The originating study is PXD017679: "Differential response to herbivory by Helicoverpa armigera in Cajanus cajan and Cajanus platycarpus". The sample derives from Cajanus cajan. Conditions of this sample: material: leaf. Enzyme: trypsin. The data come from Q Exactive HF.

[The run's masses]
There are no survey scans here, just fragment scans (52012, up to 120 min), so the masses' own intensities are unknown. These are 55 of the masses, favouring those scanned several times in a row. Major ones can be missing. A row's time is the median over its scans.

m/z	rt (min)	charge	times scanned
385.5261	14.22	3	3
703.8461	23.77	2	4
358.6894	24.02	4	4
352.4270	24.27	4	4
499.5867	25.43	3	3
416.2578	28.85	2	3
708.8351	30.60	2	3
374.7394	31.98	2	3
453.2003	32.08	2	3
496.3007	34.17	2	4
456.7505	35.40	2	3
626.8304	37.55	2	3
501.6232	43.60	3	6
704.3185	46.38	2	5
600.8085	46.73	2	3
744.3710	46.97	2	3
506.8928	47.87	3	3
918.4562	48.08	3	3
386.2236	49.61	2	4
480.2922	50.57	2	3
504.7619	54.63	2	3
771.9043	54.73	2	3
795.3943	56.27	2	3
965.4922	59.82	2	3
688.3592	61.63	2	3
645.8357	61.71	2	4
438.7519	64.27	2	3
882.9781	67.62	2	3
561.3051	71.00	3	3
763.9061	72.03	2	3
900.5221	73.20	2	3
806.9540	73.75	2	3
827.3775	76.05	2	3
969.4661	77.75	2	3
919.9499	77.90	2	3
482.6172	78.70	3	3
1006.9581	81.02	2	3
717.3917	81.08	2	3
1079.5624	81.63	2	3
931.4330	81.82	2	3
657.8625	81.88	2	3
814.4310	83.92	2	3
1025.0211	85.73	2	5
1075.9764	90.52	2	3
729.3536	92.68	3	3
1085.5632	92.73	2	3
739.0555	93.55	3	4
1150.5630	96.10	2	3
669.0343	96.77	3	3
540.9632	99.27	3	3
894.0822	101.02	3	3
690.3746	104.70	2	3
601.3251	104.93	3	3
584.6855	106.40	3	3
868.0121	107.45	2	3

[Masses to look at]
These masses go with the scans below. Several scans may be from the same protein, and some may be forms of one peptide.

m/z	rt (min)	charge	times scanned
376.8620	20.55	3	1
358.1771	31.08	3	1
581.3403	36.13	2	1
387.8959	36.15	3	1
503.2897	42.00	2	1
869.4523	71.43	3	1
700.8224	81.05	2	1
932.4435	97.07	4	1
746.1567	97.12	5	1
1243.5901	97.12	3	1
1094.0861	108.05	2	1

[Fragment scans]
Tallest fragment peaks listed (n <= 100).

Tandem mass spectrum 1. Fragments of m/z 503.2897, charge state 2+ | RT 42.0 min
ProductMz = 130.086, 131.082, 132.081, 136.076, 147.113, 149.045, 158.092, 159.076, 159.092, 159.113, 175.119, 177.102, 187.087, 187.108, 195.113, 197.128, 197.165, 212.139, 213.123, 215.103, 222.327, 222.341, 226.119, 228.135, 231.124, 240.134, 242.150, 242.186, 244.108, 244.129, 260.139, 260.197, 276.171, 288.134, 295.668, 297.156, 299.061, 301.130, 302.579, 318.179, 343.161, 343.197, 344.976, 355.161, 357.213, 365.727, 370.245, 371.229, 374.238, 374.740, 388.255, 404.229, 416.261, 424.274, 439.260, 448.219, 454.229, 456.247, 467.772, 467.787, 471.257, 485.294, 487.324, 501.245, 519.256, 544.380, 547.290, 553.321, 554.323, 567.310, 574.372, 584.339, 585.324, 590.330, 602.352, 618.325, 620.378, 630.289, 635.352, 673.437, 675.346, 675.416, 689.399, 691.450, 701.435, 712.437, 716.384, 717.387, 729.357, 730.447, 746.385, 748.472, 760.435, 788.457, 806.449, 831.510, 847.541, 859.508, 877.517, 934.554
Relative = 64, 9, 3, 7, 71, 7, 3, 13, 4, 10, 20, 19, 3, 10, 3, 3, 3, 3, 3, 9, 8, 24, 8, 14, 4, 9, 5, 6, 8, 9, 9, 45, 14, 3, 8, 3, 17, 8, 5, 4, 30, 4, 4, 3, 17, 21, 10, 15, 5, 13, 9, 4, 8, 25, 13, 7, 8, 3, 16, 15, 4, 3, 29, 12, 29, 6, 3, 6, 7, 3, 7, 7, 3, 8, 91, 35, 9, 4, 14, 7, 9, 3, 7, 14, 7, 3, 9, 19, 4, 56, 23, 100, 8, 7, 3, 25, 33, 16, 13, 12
Peaks accounted for:
130.09 → y1-NH3
147.11 → y1
187.11 → int(DV-CO)
215.10 → int(DV)
228.14 → int(VQ)
242.15 → int(QL)
242.19 → y2-H2O
244.13 → int(KD)
260.20 → y2
276.17 → int(FK)
343.16 → int(DVQ)
343.20 → int(KDV)
357.21 → y6-NH3++
365.73 → y6++
370.25 → y3-H2O
371.23 → y3-NH3
388.26 → y3
404.23 → b4
439.26 → y7++
448.22 → int(GFKD)
456.25 → int(DVQL)
467.77 → y8++
471.26 → int(KDVQ)
487.32 → y4
501.25 → b5-H2O
519.26 → b5
584.34 → y5-H2O
585.32 → y5-NH3
590.33 → a6
602.35 → y5
618.33 → b6
712.44 → y6-H2O
729.36 → b7-NH3
730.45 → y6
746.39 → b7
859.51 → y7-H2O
877.52 → y7
Sequence: AGFKDVQLK [99%]
Protein: MPBQ/MBSQ family SAM-binding methyltransferase profile domain-containing protein (KK1_029688, A0A151S1G3)

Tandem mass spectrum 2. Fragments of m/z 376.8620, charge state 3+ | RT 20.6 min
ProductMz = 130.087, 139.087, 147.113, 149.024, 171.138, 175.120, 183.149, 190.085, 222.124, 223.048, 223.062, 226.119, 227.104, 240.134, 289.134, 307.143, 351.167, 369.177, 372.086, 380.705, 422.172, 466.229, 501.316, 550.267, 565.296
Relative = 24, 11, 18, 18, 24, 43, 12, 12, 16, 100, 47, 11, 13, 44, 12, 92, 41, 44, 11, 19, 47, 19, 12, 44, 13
Peaks accounted for:
130.09 → y1-NH3
147.11 → y1
222.12 → b2-H2O
227.10 → int(EP)
240.13 → b2
289.13 → y2-H2O
307.14 → y2
351.17 → b3-H2O
369.18 → b3
380.71 → y6++
422.17 → y3
466.23 → b4
550.27 → y4
Sequence: (-17.03)-QKEPLKDC(+57.02)K [99%]
Protein: MPBQ/MBSQ family SAM-binding methyltransferase profile domain-containing protein (KK1_029688, A0A151S1G3)

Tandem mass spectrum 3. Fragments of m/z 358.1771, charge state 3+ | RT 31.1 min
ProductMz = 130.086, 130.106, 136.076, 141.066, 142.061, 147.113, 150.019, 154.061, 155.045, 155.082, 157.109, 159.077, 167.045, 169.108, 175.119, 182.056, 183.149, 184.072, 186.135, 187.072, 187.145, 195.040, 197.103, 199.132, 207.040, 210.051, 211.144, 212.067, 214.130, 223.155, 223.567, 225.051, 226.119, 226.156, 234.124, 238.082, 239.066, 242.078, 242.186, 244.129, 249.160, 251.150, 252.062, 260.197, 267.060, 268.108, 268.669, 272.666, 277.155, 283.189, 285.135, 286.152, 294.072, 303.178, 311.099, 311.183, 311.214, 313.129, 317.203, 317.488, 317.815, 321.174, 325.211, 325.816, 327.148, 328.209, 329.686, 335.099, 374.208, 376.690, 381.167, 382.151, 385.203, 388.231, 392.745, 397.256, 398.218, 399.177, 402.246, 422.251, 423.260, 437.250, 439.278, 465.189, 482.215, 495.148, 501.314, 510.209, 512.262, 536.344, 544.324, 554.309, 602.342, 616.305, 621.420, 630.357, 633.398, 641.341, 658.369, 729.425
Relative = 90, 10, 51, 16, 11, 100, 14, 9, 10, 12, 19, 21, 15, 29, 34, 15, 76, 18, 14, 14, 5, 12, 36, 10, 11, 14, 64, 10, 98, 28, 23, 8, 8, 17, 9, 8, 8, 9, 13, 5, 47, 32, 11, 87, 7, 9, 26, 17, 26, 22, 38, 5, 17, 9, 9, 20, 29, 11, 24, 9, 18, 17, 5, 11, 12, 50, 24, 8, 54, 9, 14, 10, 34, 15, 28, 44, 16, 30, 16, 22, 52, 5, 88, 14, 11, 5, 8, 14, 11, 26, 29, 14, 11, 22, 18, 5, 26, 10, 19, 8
Peaks accounted for:
130.09 → y1-NH3
147.11 → y1
199.13 → y3++
212.07 → b2-NH3
242.19 → y2-H2O
260.20 → y2
272.67 → y4++
321.17 → y5-NH3++
329.69 → y5++
385.20 → y6-H2O++
397.26 → y3
398.22 → int(FHI)
399.18 → int(NFH)
512.26 → int(NFHI)
544.32 → y4
641.34 → y5-NH3
658.37 → y5
Sequence: NNGENFHIK [99%]
Protein: Uncharacterized protein (KK1_033808, A0A151RQ57)
Looks chimeric with: RGPKPIYLK (3+, m/z 357.89): b2 214.13, b3 311.18, y3 423.26, b4 439.28, y4 536.34, y5 633.40

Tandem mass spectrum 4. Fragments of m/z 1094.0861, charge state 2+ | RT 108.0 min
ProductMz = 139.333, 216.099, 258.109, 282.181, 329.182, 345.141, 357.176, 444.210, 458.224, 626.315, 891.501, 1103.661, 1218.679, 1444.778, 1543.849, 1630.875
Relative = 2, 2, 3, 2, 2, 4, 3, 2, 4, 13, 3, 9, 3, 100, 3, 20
Peaks accounted for:
216.10 → int(SQ)
258.11 → int(QE)
329.18 → b3
345.14 → int(SQE)
357.18 → int(QEV)
444.21 → int(SQEV)
458.22 → b4
626.32 → b6-H2O
891.50 → y7
1103.66 → y9
1218.68 → y10
1444.78 → y12
1543.85 → y13
1630.88 → y14
Sequence: LSQEVSVPEDLVQIQAYLR [90%]
Protein: Uncharacterized protein (KK1_033808, A0A151RQ57)

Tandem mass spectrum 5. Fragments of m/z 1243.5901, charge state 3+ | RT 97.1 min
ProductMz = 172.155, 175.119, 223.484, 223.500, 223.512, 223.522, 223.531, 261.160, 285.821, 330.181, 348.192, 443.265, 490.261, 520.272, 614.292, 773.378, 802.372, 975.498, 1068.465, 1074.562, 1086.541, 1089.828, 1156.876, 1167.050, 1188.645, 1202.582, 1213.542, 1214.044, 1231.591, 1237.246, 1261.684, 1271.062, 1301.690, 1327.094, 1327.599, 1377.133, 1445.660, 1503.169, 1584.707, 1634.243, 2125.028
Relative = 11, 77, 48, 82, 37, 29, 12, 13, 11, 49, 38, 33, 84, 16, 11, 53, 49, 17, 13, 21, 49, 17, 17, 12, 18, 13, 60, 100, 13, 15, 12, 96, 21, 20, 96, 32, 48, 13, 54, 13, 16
Peaks accounted for:
175.12 → y1
261.16 → b2
330.18 → b3-H2O
348.19 → b3
443.27 → b4-H2O
490.26 → y4
773.38 → y7
802.37 → y14++
975.50 → b8
1074.56 → b9
1086.54 → y10
1213.54 → y21++
1214.04 → y21++ 13C
1237.25 → p-H2O+++
1271.06 → y22++
1327.60 → y23++
1377.13 → y24++
1445.66 → y25++
1503.17 → y26++
1584.71 → y27++
1634.24 → y28++
2125.03 → b18
Sequence: FLSIVYDHVIN(+0.98)PGHWTEDMRDDALEPADLSDR isolated at M+1 [90%]
Protein: MPBQ/MBSQ family SAM-binding methyltransferase profile domain-containing protein (KK1_029688, A0A151S1G3)

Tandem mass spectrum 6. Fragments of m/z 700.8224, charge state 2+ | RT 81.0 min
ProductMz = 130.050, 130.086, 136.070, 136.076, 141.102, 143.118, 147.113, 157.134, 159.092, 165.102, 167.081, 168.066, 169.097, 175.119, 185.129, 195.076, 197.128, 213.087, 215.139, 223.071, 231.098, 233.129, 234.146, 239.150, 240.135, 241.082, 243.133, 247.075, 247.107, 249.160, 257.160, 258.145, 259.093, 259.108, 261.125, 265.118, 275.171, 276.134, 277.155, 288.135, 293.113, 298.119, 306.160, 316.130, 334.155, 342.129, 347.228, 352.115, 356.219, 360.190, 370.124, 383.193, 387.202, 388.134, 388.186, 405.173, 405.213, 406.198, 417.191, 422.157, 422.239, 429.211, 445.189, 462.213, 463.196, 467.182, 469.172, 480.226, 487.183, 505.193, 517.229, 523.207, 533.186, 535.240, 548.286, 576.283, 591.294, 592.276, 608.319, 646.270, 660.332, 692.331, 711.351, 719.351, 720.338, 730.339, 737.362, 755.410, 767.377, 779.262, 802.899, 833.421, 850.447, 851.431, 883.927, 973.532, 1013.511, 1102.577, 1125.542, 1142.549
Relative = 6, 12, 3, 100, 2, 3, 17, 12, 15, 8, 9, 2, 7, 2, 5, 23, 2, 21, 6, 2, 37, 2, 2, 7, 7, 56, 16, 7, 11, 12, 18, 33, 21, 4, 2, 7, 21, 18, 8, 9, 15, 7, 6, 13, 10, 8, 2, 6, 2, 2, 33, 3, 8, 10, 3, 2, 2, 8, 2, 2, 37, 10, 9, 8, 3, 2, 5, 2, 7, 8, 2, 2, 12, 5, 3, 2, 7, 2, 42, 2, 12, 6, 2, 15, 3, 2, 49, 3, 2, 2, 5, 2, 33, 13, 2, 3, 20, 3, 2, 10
Peaks accounted for:
130.09 → y1-NH3
136.08 → immonium Y
147.11 → y1
159.09 → immonium W
215.14 → int(IE-CO)
231.10 → a2
241.08 → b2-H2O
243.13 → int(IE)
249.16 → int(YI-CO)
257.16 → y2-H2O
258.15 → y2-NH3
259.09 → b2
265.12 → int(EY-CO)
275.17 → y2
276.13 → int(FQ)
277.16 → int(YI)
288.14 → int(EW-CO)
293.11 → int(EY)
298.12 → int(EW-H2O)
306.16 → int(WF-CO)
316.13 → int(EW)
334.16 → int(WF)
370.12 → b3-H2O
388.13 → b3
388.19 → int(EYI-H2O)
405.21 → y3-NH3
406.20 → int(EYI)
422.16 → int(EEY)
422.24 → y3
429.21 → int(IEW)
445.19 → int(EWF-H2O)
462.21 → int(WFQ)
463.20 → int(EWF)
533.19 → b4-H2O
535.24 → int(EEYI)
576.28 → int(IEWF)
591.29 → y4-NH3
592.28 → int(YIEW)
608.32 → y4
646.27 → b5-H2O
719.35 → y5-H2O
720.34 → y5-NH3
737.36 → y5
833.42 → y6-NH3
850.45 → y6
1013.51 → y7
1142.55 → y8
Sequence: EEEYIEWFQK [99%]
Protein: MPBQ/MBSQ family SAM-binding methyltransferase profile domain-containing protein (KK1_029688, A0A151S1G3)

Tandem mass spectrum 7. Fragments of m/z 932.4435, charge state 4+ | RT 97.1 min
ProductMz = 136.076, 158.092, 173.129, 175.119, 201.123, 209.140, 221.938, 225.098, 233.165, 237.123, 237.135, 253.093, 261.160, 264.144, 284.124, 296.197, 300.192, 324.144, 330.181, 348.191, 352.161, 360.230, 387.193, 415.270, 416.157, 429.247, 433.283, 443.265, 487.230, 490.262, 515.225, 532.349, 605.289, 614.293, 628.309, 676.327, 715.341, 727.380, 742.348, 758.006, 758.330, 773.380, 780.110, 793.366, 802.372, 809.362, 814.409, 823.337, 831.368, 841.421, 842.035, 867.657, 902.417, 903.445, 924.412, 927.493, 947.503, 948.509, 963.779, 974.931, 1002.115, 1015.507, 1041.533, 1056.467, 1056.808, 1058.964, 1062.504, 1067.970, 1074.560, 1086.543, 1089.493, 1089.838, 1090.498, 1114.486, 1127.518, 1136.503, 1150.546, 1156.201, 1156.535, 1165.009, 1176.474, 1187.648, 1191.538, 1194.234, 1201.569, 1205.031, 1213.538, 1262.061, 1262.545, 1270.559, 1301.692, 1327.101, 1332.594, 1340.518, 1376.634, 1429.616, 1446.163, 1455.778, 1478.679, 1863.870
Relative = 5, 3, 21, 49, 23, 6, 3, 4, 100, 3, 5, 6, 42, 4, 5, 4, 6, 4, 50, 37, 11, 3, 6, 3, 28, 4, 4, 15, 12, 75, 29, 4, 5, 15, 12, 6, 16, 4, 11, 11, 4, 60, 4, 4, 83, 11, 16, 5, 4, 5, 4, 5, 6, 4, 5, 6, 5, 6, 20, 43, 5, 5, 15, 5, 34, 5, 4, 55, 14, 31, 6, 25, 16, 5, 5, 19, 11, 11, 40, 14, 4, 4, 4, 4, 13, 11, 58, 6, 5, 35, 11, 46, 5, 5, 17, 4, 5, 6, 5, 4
Peaks accounted for:
136.08 → immonium Y
158.09 → y1-NH3
173.13 → int(LS-CO)
175.12 → y1
201.12 → int(LS)
209.14 → int(HV-CO)
225.10 → int(DH-CO)
233.17 → a2
237.12 → y4-NH3++
237.14 → int(HV)
253.09 → int(DH)
261.16 → b2
284.12 → int(PAD)
300.19 → int(SIV)
324.14 → int(HW)
330.18 → b3-H2O
348.19 → b3
352.16 → int(DHV)
387.19 → y7++
416.16 → int(YDH)
443.27 → b4-H2O
490.26 → y4
515.23 → int(VYDH)
605.29 → y5
676.33 → y6
758.01 → y19+++
773.38 → y7
793.37 → y14-H2O++
802.37 → y14++
809.36 → y21+++
902.42 → y8
924.41 → y16++
963.78 → y25+++
974.93 → y17++
1002.12 → y26+++
1015.51 → y9
1056.47 → y27+++
1058.96 → y18-H2O++
1062.50 → b18++
1067.97 → y18++
1074.56 → b9
1086.54 → y10
1089.49 → y28+++
1136.50 → y19++
1156.20 → y30+++
1156.54 → y30+++ 13C
1165.01 → y20++
1187.65 → b10
1201.57 → y11
1205.03 → y21-NH3++
1213.54 → y21++
1270.56 → y22++
1301.69 → b11
1327.10 → y23++
1376.63 → y24++
1863.87 → p++
Sequence: FLSIVYDHVINPGHWTEDMRDDALEPADLSDR [99%]
Protein: MPBQ/MBSQ family SAM-binding methyltransferase profile domain-containing protein (KK1_029688, A0A151S1G3)

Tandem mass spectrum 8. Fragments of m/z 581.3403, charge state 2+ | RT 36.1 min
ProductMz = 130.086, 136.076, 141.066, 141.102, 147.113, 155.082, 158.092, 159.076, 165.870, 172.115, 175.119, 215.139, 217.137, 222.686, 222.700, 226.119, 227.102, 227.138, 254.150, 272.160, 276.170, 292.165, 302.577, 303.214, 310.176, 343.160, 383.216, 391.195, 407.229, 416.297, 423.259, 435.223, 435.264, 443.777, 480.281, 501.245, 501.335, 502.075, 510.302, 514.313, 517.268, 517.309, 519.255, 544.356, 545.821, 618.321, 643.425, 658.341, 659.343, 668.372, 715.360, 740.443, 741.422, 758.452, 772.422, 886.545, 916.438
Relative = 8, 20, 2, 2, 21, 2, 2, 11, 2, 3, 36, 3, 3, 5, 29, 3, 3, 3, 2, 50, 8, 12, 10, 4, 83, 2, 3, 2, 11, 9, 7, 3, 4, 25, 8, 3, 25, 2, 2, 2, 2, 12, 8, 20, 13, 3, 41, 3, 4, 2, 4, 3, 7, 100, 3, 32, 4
Compared with scan 1, this peptide measures about 156.10 Da heavier. The peaks in common include scan 1's b5 and b6. Moved by the same mass: that scan's y1 to 303.21 (y2 here), y2 to 416.30 (y3 here), y3 to 544.36 (y4 here), y4 to 643.43 (y5 here), y5 to 758.45 (y6 here).
Peaks accounted for:
158.09 → y1-NH3
175.12 → y1
276.17 → int(FK)
303.21 → y2
343.16 → int(DVQ)
391.20 → int(FKD)
416.30 → y3
435.26 → y7-NH3++
443.78 → y7++
501.25 → b5-H2O
517.31 → y8++
519.26 → b5
544.36 → y4
545.82 → y9++
618.32 → b6
643.43 → y5
740.44 → y6-H2O
741.42 → y6-NH3
758.45 → y6
886.55 → y7
Sequence: AGFKDVQLKR [99%]
Protein: MPBQ/MBSQ family SAM-binding methyltransferase profile domain-containing protein (KK1_029688, A0A151S1G3)

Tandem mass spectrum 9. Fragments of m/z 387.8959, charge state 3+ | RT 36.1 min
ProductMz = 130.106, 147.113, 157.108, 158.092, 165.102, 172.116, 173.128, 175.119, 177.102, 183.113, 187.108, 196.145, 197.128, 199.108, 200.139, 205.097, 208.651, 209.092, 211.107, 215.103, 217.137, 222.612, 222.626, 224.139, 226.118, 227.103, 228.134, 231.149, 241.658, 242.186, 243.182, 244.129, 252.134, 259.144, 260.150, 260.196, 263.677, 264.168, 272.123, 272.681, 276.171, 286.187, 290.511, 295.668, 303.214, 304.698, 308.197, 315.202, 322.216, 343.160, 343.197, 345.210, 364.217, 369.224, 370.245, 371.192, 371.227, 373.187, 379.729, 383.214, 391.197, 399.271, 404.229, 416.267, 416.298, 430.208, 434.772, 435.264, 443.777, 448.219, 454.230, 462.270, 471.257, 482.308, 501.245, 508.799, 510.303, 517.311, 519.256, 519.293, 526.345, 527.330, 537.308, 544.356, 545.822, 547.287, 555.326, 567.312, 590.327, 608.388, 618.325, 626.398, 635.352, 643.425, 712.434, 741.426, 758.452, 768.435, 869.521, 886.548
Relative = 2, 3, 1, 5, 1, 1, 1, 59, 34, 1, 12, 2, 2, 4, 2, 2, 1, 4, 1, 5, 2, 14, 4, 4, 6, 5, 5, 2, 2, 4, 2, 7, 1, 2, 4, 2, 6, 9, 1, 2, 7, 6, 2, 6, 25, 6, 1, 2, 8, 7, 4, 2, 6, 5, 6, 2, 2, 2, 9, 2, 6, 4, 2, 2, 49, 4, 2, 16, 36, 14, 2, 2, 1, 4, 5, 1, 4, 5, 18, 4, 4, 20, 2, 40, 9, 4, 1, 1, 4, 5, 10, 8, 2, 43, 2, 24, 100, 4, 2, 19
The same neutral mass as scan 8, in a different charge state and at about the same time. Shared peaks include that scan's y3, y4, y5, y6, y7, y7++, y8++ and y9++.
Peaks accounted for:
157.11 → y1-H2O
158.09 → y1-NH3
175.12 → y1
177.10 → int(GF-CO)
187.11 → int(DV-CO)
200.14 → y3-NH3++
205.10 → int(GF)
208.65 → y3++
215.10 → int(DV)
228.13 → int(VQ)
242.19 → int(LK)
244.13 → int(KD)
264.17 → y4-NH3++
272.68 → y4++
276.17 → int(FK)
286.19 → y2-NH3
303.21 → y2
322.22 → y5++
343.16 → int(DVQ)
343.20 → int(KDV)
345.21 → y8+++
364.22 → y9+++
370.25 → int(QLK)
379.73 → y6++
391.20 → int(FKD)
399.27 → y3-NH3
404.23 → b4
416.30 → y3
434.77 → y7-H2O++
435.26 → y7-NH3++
443.78 → y7++
448.22 → int(GFKD)
471.26 → int(KDVQ)
501.25 → b5-H2O
508.80 → y8-NH3++
517.31 → y8++
519.26 → b5
526.35 → y4-H2O
527.33 → y4-NH3
537.31 → y9-NH3++
544.36 → y4
545.82 → y9++
590.33 → a6
618.33 → b6
626.40 → y5-NH3
643.43 → y5
741.43 → y6-NH3
758.45 → y6
869.52 → y7-NH3
886.55 → y7
Sequence: AGFKDVQLKR [99%]
Protein: MPBQ/MBSQ family SAM-binding methyltransferase profile domain-containing protein (KK1_029688, A0A151S1G3)

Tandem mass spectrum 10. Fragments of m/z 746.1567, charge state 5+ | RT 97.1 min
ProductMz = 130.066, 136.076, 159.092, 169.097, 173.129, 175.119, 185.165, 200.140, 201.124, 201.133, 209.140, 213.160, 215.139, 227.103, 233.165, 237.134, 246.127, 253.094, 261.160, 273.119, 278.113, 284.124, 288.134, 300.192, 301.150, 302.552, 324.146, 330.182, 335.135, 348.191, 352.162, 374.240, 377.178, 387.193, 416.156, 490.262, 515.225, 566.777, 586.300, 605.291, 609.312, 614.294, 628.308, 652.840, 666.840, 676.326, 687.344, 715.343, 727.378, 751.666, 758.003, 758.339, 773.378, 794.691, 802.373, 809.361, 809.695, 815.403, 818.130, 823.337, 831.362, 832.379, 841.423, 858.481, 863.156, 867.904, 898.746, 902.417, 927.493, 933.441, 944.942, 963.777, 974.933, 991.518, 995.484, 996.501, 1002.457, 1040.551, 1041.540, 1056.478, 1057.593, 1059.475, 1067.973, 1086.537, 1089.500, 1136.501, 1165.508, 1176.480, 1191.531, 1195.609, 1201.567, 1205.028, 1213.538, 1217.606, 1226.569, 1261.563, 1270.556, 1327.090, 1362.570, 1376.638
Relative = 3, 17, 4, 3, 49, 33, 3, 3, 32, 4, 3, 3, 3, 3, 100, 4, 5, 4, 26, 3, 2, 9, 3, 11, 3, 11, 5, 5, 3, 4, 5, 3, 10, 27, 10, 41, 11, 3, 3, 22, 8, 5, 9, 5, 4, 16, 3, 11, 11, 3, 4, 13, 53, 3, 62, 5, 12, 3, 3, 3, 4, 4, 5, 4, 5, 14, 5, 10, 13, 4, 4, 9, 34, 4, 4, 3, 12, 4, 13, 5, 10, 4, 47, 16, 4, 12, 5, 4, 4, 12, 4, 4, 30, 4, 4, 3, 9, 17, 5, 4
The same neutral mass as scan 7, in a different charge state and at about the same time. Recurring here: that scan's y21++, y21+++, y22++, y23++, y24++, y25+++, y27+++ and y28+++.
Peaks accounted for:
136.08 → immonium Y
159.09 → immonium W
169.10 → int(PA)
173.13 → int(LS-CO)
175.12 → y1
185.17 → int(IV-CO)
201.12 → int(LS)
209.14 → int(HV-CO)
213.16 → int(IV)
227.10 → int(EP)
233.17 → a2
237.13 → int(HV)
253.09 → int(DH)
261.16 → b2
273.12 → y2-NH3
284.12 → int(PAD)
288.13 → int(WT)
300.19 → int(SIV)
324.15 → int(HW)
330.18 → b3-H2O
348.19 → b3
352.16 → int(DHV)
377.18 → y3
387.19 → y7++
416.16 → int(YDH)
490.26 → y4
515.23 → int(VYDH)
605.29 → y5
676.33 → y6
758.00 → y19+++
773.38 → y7
802.37 → y14++
809.36 → y21+++
809.70 → y21+++ 13C
902.42 → y8
963.78 → y25+++
974.93 → y17++
1056.48 → y27+++
1067.97 → y18++
1086.54 → y10
1089.50 → y28+++
1136.50 → y19++
1201.57 → y11
1205.03 → y21-NH3++
1213.54 → y21++
1261.56 → y22-H2O++
1270.56 → y22++
1327.09 → y23++
1376.64 → y24++
Sequence: FLSIVYDHVINPGHWTEDMRDDALEPADLSDR [99%]
Protein: MPBQ/MBSQ family SAM-binding methyltransferase profile domain-containing protein (KK1_029688, A0A151S1G3)

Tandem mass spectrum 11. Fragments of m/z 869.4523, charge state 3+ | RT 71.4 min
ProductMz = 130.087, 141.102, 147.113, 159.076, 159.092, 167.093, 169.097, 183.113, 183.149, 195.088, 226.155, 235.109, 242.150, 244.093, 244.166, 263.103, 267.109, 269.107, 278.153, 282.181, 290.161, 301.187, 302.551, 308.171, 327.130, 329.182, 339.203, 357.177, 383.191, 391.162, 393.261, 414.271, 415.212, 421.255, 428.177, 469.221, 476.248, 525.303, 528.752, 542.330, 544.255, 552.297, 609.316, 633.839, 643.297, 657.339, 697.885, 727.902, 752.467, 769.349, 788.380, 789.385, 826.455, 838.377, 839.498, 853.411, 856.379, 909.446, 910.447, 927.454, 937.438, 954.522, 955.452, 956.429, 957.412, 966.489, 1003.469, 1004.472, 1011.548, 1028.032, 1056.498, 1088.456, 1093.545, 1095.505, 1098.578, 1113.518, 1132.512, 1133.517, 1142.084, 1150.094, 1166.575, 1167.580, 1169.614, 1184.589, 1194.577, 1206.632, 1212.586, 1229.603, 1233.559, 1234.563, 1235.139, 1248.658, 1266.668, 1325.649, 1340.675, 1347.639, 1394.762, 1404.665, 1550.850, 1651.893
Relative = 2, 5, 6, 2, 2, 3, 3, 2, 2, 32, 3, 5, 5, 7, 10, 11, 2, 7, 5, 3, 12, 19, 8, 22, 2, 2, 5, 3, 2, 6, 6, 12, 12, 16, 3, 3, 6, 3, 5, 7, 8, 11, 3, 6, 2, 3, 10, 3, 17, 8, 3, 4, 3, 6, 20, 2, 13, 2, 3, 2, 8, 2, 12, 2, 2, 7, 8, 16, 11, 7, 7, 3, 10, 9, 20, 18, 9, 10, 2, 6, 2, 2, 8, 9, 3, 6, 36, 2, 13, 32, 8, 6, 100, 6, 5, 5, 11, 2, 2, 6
Peaks accounted for:
130.09 → y1-NH3
141.10 → int(PA-CO)
147.11 → y1
159.08 → int(TG)
167.09 → a2
169.10 → int(PA)
195.09 → b2
226.16 → y2-H2O
242.15 → int(LQ)
244.17 → y2
290.16 → b3-H2O
301.19 → y3
308.17 → b3
339.20 → int(PLQ)
393.26 → a4
414.27 → y4
421.26 → b4
428.18 → int(PASGD)
469.22 → b9-H2O++
525.30 → y5-NH3
528.75 → b10++
542.33 → y5
552.30 → b5
609.32 → b6
633.84 → y13++
697.89 → y14++
752.47 → y7
769.35 → b7
826.46 → y17++
838.38 → b8-H2O
839.50 → y8
856.38 → b8
927.45 → a9
937.44 → b9-H2O
954.52 → y9
955.45 → b9
1011.55 → y10
1028.03 → y21++
1056.50 → b10
1093.55 → y22++
1095.51 → b11-H2O
1098.58 → y11
1113.52 → b11
1150.09 → y23++
1169.61 → y12
1184.59 → a12
1194.58 → b12-H2O
1206.63 → y24++
1212.59 → b12
1235.14 → y25++
1248.66 → y13-H2O
1266.67 → y13
1340.68 → b13
1394.76 → y14
1550.85 → y16
1651.89 → y17
Sequence: HGLIMGC(+57.02)SVTGVKPASGDSPLQLGPK [99%]
Protein: MPBQ/MBSQ family SAM-binding methyltransferase profile domain-containing protein (KK1_029688, A0A151S1G3)

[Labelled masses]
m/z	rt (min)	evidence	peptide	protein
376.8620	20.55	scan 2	(-17.03)-QKEPLKDC(+57.02)K	MPBQ/MBSQ family SAM-binding methyltransferase profile domain-containing protein (A0A151S1G3)
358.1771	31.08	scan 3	NNGENFHIK	Uncharacterized protein (A0A151RQ57)
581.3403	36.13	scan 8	AGFKDVQLKR	MPBQ/MBSQ family SAM-binding methyltransferase profile domain-containing protein (A0A151S1G3)
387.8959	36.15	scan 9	AGFKDVQLKR	MPBQ/MBSQ family SAM-binding methyltransferase profile domain-containing protein (A0A151S1G3)
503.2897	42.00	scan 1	AGFKDVQLK	MPBQ/MBSQ family SAM-binding methyltransferase profile domain-containing protein (A0A151S1G3)
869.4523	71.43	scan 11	HGLIMGC(+57.02)SVTGVKPASGDSPLQLGPK	MPBQ/MBSQ family SAM-binding methyltransferase profile domain-containing protein (A0A151S1G3)
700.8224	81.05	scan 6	EEEYIEWFQK	MPBQ/MBSQ family SAM-binding methyltransferase profile domain-containing protein (A0A151S1G3)
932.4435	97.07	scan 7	FLSIVYDHVINPGHWTEDMRDDALEPADLSDR	MPBQ/MBSQ family SAM-binding methyltransferase profile domain-containing protein (A0A151S1G3)
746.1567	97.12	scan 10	FLSIVYDHVINPGHWTEDMRDDALEPADLSDR	MPBQ/MBSQ family SAM-binding methyltransferase profile domain-containing protein (A0A151S1G3)
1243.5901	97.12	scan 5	FLSIVYDHVIN(+0.98)PGHWTEDMRDDALEPADLSDR isolated at M+1	MPBQ/MBSQ family SAM-binding methyltransferase profile domain-containing protein (A0A151S1G3)
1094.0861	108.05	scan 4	LSQEVSVPEDLVQIQAYLR	Uncharacterized protein (A0A151RQ57)

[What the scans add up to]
- Scans 1, 2, 5, 6, 7, 8, 9, 10 and 11: 6 peptides of MPBQ/MBSQ family SAM-binding methyltransferase profile domain-containing protein (KK1_029688, A0A151S1G3). These scans cover residues 85-116, 158-166, 240-259 and 271-296 of its 343 residues.
- Scans 3 and 4: 2 peptides of Uncharacterized protein (KK1_033808, A0A151RQ57). These scans cover residues 189-197 and 204-222 of its 1472 residues.